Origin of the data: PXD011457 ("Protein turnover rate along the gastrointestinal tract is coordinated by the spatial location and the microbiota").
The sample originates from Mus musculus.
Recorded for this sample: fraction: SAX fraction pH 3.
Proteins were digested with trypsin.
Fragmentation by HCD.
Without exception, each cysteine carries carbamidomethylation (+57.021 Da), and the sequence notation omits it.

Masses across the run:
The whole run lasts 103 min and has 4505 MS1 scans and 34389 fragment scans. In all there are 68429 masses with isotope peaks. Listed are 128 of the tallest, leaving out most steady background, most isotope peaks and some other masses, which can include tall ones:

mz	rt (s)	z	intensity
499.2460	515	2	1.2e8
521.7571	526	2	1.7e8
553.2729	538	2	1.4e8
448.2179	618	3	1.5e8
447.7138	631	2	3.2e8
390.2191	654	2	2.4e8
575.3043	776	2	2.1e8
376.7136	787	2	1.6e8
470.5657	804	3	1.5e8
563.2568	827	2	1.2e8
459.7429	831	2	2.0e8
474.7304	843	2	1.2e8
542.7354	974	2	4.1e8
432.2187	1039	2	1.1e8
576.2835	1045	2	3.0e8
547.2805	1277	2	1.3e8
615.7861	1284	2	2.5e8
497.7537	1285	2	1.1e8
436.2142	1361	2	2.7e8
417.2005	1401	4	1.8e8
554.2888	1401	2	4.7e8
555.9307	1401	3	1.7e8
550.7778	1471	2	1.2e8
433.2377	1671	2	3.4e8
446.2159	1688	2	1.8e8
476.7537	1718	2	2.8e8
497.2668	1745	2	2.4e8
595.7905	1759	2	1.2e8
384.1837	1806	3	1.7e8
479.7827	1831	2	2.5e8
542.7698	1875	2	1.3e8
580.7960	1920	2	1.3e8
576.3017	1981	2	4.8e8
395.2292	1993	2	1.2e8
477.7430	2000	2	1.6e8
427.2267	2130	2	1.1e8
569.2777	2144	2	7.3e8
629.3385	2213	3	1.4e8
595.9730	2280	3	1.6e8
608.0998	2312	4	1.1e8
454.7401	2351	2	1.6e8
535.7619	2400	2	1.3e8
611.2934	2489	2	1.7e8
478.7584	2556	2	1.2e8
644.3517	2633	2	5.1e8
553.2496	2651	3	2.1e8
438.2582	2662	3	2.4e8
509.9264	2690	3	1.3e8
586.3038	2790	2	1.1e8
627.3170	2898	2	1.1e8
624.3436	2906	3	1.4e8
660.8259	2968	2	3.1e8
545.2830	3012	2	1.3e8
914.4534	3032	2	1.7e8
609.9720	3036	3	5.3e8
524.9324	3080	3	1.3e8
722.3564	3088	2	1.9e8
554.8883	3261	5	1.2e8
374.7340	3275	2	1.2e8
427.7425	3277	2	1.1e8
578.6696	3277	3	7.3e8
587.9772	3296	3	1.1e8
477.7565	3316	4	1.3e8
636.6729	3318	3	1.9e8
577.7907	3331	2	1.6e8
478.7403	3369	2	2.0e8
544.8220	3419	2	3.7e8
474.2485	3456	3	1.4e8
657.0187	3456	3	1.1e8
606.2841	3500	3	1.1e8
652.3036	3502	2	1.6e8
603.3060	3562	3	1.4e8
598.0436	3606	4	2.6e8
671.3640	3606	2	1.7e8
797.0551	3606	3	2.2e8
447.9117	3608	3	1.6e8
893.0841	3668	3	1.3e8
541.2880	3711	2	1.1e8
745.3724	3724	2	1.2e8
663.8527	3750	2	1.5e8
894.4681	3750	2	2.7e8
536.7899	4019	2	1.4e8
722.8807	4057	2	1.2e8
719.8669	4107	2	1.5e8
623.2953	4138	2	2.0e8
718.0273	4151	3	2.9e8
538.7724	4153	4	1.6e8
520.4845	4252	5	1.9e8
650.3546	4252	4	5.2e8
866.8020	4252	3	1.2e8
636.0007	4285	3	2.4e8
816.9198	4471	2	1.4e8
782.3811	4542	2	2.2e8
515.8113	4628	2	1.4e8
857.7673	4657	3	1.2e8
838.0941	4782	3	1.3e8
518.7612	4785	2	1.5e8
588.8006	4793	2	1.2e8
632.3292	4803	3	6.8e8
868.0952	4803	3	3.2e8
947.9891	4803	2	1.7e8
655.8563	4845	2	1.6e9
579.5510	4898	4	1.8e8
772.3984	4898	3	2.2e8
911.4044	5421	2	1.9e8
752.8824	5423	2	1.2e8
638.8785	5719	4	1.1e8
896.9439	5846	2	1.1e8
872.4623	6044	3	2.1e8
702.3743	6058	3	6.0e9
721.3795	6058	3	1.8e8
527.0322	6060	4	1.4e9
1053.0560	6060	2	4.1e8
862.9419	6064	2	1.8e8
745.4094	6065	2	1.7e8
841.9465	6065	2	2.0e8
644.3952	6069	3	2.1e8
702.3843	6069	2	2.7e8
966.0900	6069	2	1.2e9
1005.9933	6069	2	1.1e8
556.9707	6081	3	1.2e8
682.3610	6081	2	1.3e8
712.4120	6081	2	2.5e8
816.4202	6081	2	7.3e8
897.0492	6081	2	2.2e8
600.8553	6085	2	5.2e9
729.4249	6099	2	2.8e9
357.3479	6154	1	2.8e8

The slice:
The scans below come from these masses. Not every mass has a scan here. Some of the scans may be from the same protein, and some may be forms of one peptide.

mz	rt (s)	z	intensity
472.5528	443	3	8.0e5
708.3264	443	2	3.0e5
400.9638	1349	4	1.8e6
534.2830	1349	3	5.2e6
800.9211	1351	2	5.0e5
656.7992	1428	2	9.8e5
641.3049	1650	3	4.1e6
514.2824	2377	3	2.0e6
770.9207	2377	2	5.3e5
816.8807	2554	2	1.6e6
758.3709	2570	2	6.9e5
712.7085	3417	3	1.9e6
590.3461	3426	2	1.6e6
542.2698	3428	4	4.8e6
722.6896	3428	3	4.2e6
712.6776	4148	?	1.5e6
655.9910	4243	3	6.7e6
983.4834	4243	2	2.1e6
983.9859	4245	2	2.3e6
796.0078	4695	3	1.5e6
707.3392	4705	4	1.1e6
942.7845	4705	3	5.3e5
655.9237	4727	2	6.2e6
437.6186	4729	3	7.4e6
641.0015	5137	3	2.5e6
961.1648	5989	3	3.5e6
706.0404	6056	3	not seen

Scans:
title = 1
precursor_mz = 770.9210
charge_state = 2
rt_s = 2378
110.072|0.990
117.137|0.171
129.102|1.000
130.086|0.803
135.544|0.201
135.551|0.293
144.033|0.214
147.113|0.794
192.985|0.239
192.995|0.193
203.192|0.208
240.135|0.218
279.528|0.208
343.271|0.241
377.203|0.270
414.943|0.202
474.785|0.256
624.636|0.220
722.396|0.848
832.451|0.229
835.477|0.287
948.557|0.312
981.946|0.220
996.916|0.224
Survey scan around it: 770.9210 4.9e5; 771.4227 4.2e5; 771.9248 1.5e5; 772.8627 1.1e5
Marked peaks: 147.113 [y1 +K], 377.203 [y3 +TE], 722.396 [b6], 835.477 [b7 +L], 948.557 [b8 +L], 474.785 [b8^2], 129.102 [y1-18], 130.086 [y1-17], 110.072 [immonium H]
Matches:
1. HSRIVELLSETEK [fairly high]

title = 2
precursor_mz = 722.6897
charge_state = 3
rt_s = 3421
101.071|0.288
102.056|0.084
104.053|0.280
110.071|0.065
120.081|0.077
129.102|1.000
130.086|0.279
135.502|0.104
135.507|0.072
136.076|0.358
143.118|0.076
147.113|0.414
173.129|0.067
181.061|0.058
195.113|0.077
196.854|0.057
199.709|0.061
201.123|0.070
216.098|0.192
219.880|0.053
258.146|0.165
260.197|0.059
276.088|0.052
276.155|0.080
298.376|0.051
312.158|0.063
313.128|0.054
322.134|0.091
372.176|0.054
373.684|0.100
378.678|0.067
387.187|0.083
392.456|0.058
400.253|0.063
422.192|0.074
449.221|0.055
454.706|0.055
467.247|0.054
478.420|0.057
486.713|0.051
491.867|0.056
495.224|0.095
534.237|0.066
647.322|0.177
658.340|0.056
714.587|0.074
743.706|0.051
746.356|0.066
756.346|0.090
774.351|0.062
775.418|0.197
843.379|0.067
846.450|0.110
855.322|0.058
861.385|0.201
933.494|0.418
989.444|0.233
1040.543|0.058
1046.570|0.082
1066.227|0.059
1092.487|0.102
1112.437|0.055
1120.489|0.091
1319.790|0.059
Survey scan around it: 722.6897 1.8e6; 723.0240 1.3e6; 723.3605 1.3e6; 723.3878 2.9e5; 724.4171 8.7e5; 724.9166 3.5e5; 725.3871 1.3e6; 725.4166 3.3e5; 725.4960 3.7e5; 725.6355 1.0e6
Marked peaks: 147.113 [y1 +K], 276.155 [y2 +E], 534.237 [y4 +EE], 647.322 [y5 +L], 775.418 [y6 +K], 846.450 [y7 +A], 933.494 [y8 +S], 467.247 [y8^2], 1046.570 [y9 +L], 774.351 [b6], 861.385 [b7 +S], 989.444 [b8 +Q], 495.224 [b8^2], 1120.489 [b9 +M], 129.102 [y1-18], 130.086 [y1-17], 258.146 [y2-18], 387.187 [y3-18], 322.134 [b5-18^2], 756.346 [b6-18], 378.678 [b6-18^2], 843.379 [b7-18], 422.192 [b7-18^2], 486.713 [b8-17^2], 102.056 [a1], 746.356 [a6], 1092.487 [a9], 173.129 [SL-28 internal], 201.123 [SL internal], 216.098 [QS internal], 372.176 [LEE internal], 400.253 [LSAK internal], 101.071 [immonium Q], 104.053 [immonium M]
Matches:
1. ECRQSLSQMLSAKLEEEK [high]

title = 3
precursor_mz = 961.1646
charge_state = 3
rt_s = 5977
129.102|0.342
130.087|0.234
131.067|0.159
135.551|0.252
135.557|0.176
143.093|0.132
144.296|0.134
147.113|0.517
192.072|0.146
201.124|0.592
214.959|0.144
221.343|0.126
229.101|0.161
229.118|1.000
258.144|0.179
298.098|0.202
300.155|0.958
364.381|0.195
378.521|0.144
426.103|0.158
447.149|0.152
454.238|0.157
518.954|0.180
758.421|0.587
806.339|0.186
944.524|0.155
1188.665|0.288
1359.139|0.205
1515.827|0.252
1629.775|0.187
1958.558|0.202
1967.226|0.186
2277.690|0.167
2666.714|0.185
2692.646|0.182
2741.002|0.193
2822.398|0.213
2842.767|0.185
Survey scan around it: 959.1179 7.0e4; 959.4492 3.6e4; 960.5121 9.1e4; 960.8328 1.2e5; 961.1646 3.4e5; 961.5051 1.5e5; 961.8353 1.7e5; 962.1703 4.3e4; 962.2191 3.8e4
Marked peaks: 147.113 [y1 +K], 1188.665 [y11], 1515.827 [y14 +PMV], 758.421 [y14^2], 229.118 [b2 +DL], 300.155 [b3 +A], 129.102 [y1-18], 130.087 [y1-17], 258.144 [y2-18], 201.124 [a2], 229.101 [PM internal], 298.098 [CH internal]
Matches:
1. DLAILQCHGELDPMVPVRFGALTAEK with an M+1 precursor [low]

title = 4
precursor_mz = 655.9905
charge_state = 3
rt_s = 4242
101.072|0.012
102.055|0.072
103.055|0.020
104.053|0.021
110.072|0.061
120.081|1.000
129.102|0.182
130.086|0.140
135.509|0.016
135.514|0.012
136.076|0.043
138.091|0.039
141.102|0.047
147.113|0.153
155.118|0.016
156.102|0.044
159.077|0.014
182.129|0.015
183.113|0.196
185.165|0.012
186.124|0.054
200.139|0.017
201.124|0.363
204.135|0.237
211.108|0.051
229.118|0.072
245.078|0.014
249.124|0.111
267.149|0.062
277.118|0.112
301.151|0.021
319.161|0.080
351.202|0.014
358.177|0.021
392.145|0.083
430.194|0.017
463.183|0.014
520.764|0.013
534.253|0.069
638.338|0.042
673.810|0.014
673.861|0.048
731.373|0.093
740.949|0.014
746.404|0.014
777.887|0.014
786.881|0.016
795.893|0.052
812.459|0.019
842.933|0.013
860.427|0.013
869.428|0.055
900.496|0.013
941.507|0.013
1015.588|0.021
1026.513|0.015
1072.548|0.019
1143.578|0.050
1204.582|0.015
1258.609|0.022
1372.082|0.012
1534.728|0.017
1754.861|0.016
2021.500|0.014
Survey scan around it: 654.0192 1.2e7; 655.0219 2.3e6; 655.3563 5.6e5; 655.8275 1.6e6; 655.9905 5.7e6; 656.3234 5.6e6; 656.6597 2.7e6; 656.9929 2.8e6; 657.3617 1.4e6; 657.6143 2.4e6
Marked peaks: 147.113 [y1 +K], 204.135 [y2 +G], 319.161 [y3 +D], 534.253 [y5 +SQ], 746.404 [y7 +LV], 1015.588 [y9 +IR], 638.338 [y11^2 +ME], 673.861 [y12^2 +A], 731.373 [y13^2 +D], 795.893 [y14^2 +E], 869.428 [y15^2 +F], 229.118 [b2 +EV], 129.102 [y1-18], 130.086 [y1-17], 186.124 [y2-18], 301.151 [y3-18], 430.194 [y4-17], 786.881 [y14-18^2], 860.427 [y15-18^2], 211.108 [b2-18], 358.177 [b3-18], 102.055 [a1], 201.124 [a2], 245.078 [ED internal], 249.124 [FE-28 internal], 277.118 [FE internal], 392.145 [FED internal], 463.183 [FEDA internal], 101.072 [immonium Q], 104.053 [immonium M], 120.081 [immonium F]
Matches:
1. EVFEDAMEIRLVSQDGK [high]

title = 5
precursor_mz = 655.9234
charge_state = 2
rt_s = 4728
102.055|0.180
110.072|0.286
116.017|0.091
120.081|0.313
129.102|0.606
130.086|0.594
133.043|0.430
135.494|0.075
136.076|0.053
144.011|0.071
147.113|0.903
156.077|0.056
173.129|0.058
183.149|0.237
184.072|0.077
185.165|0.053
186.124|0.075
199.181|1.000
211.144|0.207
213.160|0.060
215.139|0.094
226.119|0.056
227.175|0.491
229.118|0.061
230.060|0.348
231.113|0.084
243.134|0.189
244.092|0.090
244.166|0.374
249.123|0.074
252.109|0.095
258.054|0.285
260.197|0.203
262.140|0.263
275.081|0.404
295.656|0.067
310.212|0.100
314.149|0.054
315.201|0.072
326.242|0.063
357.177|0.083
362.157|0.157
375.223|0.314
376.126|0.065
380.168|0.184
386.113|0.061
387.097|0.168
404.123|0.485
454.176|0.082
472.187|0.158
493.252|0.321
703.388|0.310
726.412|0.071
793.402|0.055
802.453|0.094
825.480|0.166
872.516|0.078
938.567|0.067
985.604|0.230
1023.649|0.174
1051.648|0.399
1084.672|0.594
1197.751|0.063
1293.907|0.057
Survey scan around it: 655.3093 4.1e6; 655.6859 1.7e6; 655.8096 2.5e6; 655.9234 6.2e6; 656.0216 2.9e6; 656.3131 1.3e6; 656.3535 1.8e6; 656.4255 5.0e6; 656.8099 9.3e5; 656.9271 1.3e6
Marked peaks: 147.113 [y1 +K], 260.197 [y2 +L], 872.516 [y7], 985.604 [y8 +L], 1084.672 [y9 +V], 1197.751 [y10 +I], 227.175 [b2 +LI], 326.242 [b3 +V], 1051.648 [b9], 129.102 [y1-18], 130.086 [y1-17], 199.181 [a2], 1023.649 [a9], 102.055 [immonium E]
Matches:
1. LIVLDRLVELK [high]

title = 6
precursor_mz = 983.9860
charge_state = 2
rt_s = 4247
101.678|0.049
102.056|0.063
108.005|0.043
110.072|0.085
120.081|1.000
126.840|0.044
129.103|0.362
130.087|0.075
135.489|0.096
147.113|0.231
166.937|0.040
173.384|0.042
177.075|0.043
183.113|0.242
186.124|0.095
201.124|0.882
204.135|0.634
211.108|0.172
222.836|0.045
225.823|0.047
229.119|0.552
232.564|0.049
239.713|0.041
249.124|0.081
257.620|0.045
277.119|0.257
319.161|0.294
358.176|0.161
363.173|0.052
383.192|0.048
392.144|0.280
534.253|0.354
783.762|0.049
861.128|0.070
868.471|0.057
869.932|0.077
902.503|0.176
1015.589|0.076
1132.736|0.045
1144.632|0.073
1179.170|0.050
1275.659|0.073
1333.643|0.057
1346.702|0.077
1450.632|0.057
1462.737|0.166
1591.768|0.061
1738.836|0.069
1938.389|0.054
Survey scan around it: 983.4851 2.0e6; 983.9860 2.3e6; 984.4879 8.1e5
Marked peaks: 147.113 [y1 +K], 204.135 [y2 +G], 319.161 [y3 +D], 534.253 [y5 +SQ], 902.503 [y8 +RLV], 1015.589 [y9 +I], 1144.632 [y10 +E], 1275.659 [y11 +M], 1346.702 [y12 +A], 229.119 [b2 +EV], 1333.643 [b11], 129.103 [y1-18], 130.087 [y1-17], 186.124 [y2-18], 211.108 [b2-18], 358.176 [b3-18], 102.056 [a1], 201.124 [a2], 249.124 [FE-28 internal], 277.119 [FE internal], 392.144 [FED internal], 120.081 [immonium F]
Matches:
1. EVFEDAMEIRLVSQDGK with an M+1 precursor [high]

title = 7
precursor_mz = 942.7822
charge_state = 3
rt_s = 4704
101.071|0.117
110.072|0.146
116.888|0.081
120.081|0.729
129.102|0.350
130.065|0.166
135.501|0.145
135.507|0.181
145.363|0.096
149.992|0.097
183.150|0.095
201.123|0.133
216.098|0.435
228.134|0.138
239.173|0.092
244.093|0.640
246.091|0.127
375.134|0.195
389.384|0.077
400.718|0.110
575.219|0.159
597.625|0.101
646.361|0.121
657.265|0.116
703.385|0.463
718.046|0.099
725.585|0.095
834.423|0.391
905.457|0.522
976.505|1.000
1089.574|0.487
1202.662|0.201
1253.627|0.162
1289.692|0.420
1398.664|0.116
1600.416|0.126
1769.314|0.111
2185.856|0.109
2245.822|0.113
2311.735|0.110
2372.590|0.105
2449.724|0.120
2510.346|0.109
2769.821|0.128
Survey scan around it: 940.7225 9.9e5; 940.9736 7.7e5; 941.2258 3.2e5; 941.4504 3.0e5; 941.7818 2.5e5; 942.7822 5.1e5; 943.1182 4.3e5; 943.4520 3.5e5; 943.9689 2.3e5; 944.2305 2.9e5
Marked peaks: 646.361 [y5], 703.385 [y6 +G], 834.423 [y7 +M], 905.457 [y8 +A], 976.505 [y9 +A], 1089.574 [y10 +L], 1202.662 [y11 +L], 1289.692 [y12 +S], 244.093 [b2 +NE], 375.134 [b3 +M], 575.219 [b9^2], 129.102 [y1-18], 216.098 [a2], 201.123 [LS internal], 246.091 [MN internal], 101.071 [immonium Q], 120.081 [immonium F]
Matches:
1. NEMNCKEDQFQLSLLAAMGNTQRK [fairly high]

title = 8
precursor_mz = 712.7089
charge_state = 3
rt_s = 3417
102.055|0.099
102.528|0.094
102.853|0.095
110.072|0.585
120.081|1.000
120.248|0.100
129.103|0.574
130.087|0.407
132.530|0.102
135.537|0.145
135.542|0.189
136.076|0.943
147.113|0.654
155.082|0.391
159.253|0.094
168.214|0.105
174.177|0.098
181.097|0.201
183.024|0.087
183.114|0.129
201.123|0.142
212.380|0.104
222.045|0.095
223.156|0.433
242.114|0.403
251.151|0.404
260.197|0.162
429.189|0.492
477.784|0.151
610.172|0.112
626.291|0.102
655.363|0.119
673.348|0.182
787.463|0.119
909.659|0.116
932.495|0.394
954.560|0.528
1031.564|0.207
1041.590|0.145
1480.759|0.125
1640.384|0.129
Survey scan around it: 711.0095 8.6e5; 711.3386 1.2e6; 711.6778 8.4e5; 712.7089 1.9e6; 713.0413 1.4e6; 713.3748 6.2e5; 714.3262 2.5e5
Marked peaks: 147.113 [y1 +K], 260.197 [y2 +L], 932.495 [y7], 1031.564 [y8 +V], 1480.759 [y12], 429.189 [b3 +YQH], 655.363 [b5 +LI], 129.103 [y1-18], 130.087 [y1-17], 223.156 [HL-28 internal], 251.151 [HL internal], 102.055 [immonium E], 110.072 [immonium H], 120.081 [immonium F], 136.076 [immonium Y]
Matches:
1. YQHLITNSFVECNRLLK with an M+1 precursor [fairly high]

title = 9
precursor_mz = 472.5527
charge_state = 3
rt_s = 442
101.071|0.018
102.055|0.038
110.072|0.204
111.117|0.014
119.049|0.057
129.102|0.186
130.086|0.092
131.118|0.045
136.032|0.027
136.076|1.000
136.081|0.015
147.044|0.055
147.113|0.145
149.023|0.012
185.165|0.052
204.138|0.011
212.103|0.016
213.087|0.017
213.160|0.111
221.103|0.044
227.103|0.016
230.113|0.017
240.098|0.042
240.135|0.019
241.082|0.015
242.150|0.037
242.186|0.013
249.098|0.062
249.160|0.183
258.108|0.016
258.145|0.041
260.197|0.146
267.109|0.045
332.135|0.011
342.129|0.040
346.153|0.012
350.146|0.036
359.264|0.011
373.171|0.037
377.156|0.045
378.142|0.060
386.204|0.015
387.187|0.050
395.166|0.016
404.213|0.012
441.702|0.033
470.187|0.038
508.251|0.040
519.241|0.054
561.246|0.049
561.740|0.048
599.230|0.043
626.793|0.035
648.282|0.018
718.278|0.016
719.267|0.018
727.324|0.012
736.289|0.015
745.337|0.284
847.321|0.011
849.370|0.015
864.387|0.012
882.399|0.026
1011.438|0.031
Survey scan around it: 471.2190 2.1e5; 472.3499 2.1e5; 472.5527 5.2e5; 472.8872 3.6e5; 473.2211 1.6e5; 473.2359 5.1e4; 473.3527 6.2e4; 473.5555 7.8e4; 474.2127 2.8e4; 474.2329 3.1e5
Marked peaks: 147.113 [y1 +K], 404.213 [y3 +QE], 519.241 [y4 +D], 648.282 [y5 +E], 745.337 [y6 +P], 373.171 [y6^2], 882.399 [y7 +H], 441.702 [y7^2], 1011.438 [y8 +E], 626.793 [y10^2 +LQ], 129.102 [y1-18], 130.086 [y1-17], 258.145 [y2-18], 386.204 [y3-18], 387.187 [y3-17], 727.324 [y6-18], 864.387 [y7-18], 561.246 [y9-18^2], 249.160 [a2], 227.103 [PE internal], 230.113 [QE-28 internal], 240.098 [QE-18 internal], 242.150 [LQ internal], 249.098 [EH-18 internal], 258.108 [QE internal], 267.109 [EH internal], 342.129 [PED internal], 377.156 [QEH-18 internal], 395.166 [QEH internal], 470.187 [PEDQ internal], 508.251 [LQEH internal], 599.230 [PEDQE internal], 101.071 [immonium Q], 102.055 [immonium E], 110.072 [immonium H], 136.076 [immonium Y]
Matches:
1. YLQEHPEDQEK [high]

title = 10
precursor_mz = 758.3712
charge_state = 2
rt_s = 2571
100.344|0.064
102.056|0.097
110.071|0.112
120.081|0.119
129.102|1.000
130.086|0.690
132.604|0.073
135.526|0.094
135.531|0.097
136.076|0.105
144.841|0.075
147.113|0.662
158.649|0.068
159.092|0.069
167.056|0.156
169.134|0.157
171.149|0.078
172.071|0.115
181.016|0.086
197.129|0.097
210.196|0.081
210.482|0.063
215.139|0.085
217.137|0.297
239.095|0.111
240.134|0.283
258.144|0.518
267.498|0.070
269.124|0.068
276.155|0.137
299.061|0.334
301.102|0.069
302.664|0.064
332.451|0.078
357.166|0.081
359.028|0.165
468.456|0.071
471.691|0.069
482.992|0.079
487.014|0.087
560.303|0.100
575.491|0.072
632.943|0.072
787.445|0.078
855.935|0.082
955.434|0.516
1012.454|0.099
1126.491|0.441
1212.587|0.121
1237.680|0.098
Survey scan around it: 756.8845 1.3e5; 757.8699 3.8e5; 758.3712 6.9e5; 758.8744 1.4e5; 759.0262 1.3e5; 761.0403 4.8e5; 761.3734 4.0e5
Marked peaks: 147.113 [y1 +K], 276.155 [y2 +E], 560.303 [y5 +GNL], 955.434 [b7], 1012.454 [b8 +G], 1126.491 [b9 +N], 129.102 [y1-18], 130.086 [y1-17], 258.144 [y2-18], 217.137 [a2], 172.071 [GN internal], 102.056 [immonium E], 120.081 [immonium F], 136.076 [immonium Y]
Matches:
1. LMERYFDGNLEK with an M+1 precursor [fairly high]

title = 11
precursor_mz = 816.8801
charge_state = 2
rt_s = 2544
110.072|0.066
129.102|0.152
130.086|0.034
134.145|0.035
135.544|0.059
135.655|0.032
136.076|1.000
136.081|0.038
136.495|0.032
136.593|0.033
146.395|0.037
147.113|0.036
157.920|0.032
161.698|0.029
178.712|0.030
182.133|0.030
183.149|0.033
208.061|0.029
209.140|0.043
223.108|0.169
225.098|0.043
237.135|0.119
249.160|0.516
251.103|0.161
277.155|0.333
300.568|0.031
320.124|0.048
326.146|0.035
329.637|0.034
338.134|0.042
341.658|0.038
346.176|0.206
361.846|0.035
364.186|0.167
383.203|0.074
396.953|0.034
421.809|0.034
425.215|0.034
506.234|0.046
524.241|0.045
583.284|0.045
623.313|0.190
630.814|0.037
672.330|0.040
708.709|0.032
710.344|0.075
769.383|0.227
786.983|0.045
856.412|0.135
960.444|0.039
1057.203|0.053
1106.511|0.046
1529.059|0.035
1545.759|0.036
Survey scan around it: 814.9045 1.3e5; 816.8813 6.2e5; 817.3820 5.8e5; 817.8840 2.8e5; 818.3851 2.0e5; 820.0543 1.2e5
Marked peaks: 383.203 [y4], 672.330 [y7 +TTS], 769.383 [y8 +P], 856.412 [y9 +S], 1106.511 [y11 +SY], 277.155 [b2 +LY], 364.186 [b3 +S], 346.176 [b3-18], 249.160 [a2], 209.140 [HV-28 internal], 223.108 [YS-28 internal], 225.098 [SH internal], 237.135 [HV internal], 251.103 [YS internal], 320.124 [SYS-18 internal], 326.146 [TSH internal], 338.134 [SYS internal], 425.215 [TSHV internal], 623.313 [PTTSHV internal], 110.072 [immonium H], 136.076 [immonium Y]
Matches:
1. LYSYSYSPTTSHVGA [high]

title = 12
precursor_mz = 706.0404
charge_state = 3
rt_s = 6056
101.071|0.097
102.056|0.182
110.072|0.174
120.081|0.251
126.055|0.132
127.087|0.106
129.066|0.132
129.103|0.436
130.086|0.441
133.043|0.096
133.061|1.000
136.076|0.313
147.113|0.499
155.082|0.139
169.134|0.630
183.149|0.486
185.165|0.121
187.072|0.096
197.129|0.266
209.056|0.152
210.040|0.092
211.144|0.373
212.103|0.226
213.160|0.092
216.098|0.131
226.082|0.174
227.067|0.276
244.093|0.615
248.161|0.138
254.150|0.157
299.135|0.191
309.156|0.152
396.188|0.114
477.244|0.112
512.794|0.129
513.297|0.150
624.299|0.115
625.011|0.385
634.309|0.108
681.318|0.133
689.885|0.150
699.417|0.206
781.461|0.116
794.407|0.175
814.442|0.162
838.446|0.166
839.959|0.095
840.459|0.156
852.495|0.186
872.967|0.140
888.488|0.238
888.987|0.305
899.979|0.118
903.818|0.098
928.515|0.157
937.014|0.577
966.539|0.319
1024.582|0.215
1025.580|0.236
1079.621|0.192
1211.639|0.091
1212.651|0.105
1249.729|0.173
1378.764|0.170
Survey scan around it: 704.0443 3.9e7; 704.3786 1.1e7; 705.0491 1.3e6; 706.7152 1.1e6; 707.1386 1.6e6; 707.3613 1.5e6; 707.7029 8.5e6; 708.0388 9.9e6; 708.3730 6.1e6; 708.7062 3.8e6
Marked peaks: 147.113 [y1 +K], 248.161 [y2 +T], 781.461 [y6], 852.495 [y7 +A], 966.539 [y8 +N], 1079.621 [y9 +L], 1249.729 [y11 +GL], 1378.764 [y12 +E], 689.885 [y12^2], 839.959 [y15^2 +NSV], 888.488 [y16^2 +P], 937.014 [y17^2 +P], 625.011 [y17^3], 244.093 [b2 +DQ], 129.103 [y1-18], 130.086 [y1-17], 226.082 [b2-18], 227.067 [b2-17], 794.407 [b15-17^2], 216.098 [a2], 299.135 [PNS internal], 309.156 [PPN internal], 396.188 [PPNS internal], 624.299 [PPNSVE internal], 101.071 [immonium Q], 102.056 [immonium E], 136.076 [immonium Y], 840.459 [y15^2 13C], 888.987 [y16^2 13C]
Matches:
1. DQPPNSVEGLLNALRYTTK [high]

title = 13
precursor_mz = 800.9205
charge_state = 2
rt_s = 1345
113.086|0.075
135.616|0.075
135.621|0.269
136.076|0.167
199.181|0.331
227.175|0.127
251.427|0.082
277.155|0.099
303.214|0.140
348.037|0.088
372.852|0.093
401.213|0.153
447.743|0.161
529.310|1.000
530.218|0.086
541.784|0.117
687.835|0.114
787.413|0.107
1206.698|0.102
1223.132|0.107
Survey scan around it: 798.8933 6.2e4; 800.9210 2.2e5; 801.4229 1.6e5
Marked peaks: 303.214 [y2 +RK], 529.310 [y4 +PE], 447.743 [y7^2 +HLD], 541.784 [y9^2 +ST], 687.835 [y11^2 +YE], 227.175 [b2 +IL], 199.181 [a2], 277.155 [LY internal], 136.076 [immonium Y]
Matches:
1. ILYESTHLDPERK [fairly high]

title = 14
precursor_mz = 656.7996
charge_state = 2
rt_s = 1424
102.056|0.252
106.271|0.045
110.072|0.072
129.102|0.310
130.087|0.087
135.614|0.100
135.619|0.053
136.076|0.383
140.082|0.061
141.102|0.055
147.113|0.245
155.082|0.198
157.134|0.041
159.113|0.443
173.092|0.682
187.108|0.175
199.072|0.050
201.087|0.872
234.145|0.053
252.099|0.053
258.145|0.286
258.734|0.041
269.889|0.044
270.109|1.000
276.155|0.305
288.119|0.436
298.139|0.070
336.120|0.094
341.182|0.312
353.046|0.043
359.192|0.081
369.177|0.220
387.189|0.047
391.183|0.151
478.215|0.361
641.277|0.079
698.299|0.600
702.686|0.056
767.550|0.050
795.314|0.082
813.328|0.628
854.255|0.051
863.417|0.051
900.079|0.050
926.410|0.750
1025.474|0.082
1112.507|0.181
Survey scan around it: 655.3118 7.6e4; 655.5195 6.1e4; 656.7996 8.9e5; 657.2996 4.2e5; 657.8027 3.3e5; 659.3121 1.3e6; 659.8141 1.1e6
Marked peaks: 147.113 [y1 +K], 276.155 [y2 +E], 391.183 [y3 +D], 478.215 [y4 +S], 641.277 [y5 +Y], 698.299 [y6 +G], 813.328 [y7 +D], 926.410 [y8 +I], 1025.474 [y9 +V], 1112.507 [y10 +S], 201.087 [b2 +AE], 288.119 [b3 +S], 387.189 [b4 +V], 129.102 [y1-18], 130.087 [y1-17], 258.145 [y2-18], 795.314 [y7-18], 270.109 [b3-18], 369.177 [b4-18], 173.092 [a2], 359.192 [a4], 159.113 [SV-28 internal], 187.108 [SV internal], 336.120 [DGY internal], 102.056 [immonium E], 136.076 [immonium Y]
Matches:
1. AESVIDGYSDEK [high]

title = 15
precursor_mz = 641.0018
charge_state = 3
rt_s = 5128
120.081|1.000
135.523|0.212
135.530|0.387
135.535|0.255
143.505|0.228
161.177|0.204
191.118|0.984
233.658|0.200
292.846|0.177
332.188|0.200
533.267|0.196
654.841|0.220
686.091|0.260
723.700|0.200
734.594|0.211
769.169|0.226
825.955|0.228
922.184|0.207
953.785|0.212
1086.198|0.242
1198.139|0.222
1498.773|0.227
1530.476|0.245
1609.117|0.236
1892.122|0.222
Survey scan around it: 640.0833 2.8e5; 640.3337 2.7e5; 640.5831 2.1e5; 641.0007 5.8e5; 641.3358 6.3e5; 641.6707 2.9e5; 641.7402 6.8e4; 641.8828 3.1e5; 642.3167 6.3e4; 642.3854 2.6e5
Marked peaks: none
Matches: none found

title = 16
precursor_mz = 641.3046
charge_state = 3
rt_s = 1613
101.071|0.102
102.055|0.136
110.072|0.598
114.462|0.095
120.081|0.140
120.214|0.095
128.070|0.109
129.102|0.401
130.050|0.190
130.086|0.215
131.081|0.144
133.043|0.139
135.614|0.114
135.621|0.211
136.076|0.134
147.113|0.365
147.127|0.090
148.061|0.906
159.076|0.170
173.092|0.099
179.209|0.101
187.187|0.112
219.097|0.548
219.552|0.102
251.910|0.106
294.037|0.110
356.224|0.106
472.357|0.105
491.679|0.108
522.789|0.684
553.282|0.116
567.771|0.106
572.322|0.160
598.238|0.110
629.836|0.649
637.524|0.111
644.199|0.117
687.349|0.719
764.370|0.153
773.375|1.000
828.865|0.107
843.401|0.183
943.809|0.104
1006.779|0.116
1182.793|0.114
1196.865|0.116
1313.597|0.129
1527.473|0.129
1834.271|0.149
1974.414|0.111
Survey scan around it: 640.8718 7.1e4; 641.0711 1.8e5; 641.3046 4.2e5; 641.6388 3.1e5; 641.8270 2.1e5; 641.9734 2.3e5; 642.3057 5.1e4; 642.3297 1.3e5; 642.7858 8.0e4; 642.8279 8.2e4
Marked peaks: 148.061 [y1 +E], 219.097 [y2 +A], 522.789 [b9^2], 572.322 [b10^2 +V], 629.836 [b11^2 +D], 687.349 [b12^2 +D], 773.375 [b14^2 +GD], 130.050 [y1-18], 764.370 [b14-18^2], 843.401 [b16-18^2], 131.081 [AS-28 internal], 159.076 [AS internal], 101.071 [immonium Q], 102.055 [immonium E], 136.076 [immonium Y]
Matches:
1. RRNQAIYAAVDDGDASAE [fairly high]

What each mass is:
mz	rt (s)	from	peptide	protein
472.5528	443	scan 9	YLQEHPEDQEK	Dock5
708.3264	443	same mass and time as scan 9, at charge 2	YLQEHPEDQEK	Dock5
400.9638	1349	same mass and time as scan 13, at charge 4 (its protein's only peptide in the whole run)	ILYESTHLDPERK	Cox20 (rests on one peptide)
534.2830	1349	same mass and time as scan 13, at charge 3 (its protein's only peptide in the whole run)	ILYESTHLDPERK	Cox20 (rests on one peptide)
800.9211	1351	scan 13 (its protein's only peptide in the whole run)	ILYESTHLDPERK	Cox20 (rests on one peptide)
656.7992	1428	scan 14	AESVIDGYSDEK	Akap9
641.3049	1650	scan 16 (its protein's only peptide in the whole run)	RRNQAIYAAVDDGDASAE	Dbr1 (rests on one peptide)
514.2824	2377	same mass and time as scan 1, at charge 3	HSRIVELLSETEK	Akap9
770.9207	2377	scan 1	HSRIVELLSETEK	Akap9
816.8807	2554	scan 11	LYSYSYSPTTSHVGA	Wdr12
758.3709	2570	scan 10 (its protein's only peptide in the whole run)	LMERYFDGNLEK with an M+1 precursor	Arih1 (rests on one peptide)
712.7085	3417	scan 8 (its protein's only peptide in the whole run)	YQHLITNSFVECNRLLK with an M+1 precursor	Arih1 (rests on one peptide)
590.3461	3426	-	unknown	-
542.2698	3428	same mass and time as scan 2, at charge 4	ECRQSLSQMLSAKLEEEK	Copb1
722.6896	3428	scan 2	ECRQSLSQMLSAKLEEEK	Copb1
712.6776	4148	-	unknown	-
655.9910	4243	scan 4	EVFEDAMEIRLVSQDGK	Ncl
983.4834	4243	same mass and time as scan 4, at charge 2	EVFEDAMEIRLVSQDGK	Ncl
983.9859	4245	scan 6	EVFEDAMEIRLVSQDGK with an M+1 precursor	Ncl
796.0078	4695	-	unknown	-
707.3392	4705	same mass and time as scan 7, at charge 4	NEMNCKEDQFQLSLLAAMGNTQRK	Copb1
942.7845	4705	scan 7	NEMNCKEDQFQLSLLAAMGNTQRK	Copb1
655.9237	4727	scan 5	LIVLDRLVELK	Copb1
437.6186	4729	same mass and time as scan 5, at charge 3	LIVLDRLVELK	Copb1
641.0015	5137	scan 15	unknown	-
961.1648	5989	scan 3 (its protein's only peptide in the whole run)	DLAILQCHGELDPMVPVRFGALTAEK with an M+1 precursor (uncertain)	Lypla2, if the peptide is right (rests on one peptide)
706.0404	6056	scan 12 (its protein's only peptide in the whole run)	DQPPNSVEGLLNALRYTTK	Cyrib (rests on one peptide)

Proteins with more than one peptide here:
- Scans 1 and 14: 2 peptides of A-kinase anchor protein 9 (Akap9, Q70FJ1). These scans cover residues 1880-1891 and 3247-3259 of its 3797 residues.
- Scans 2, 5 and 7: 3 peptides of Coatomer subunit beta (Copb1, Q9JIF7). These scans cover residues 299-309, 634-651 and 680-703 of its 953 residues.
- Scans 8 and 10: 2 peptides of E3 ubiquitin-protein ligase ARIH1 (Arih1, Q9Z1K5). These scans cover residues 143-154 and 256-272 of its 555 residues.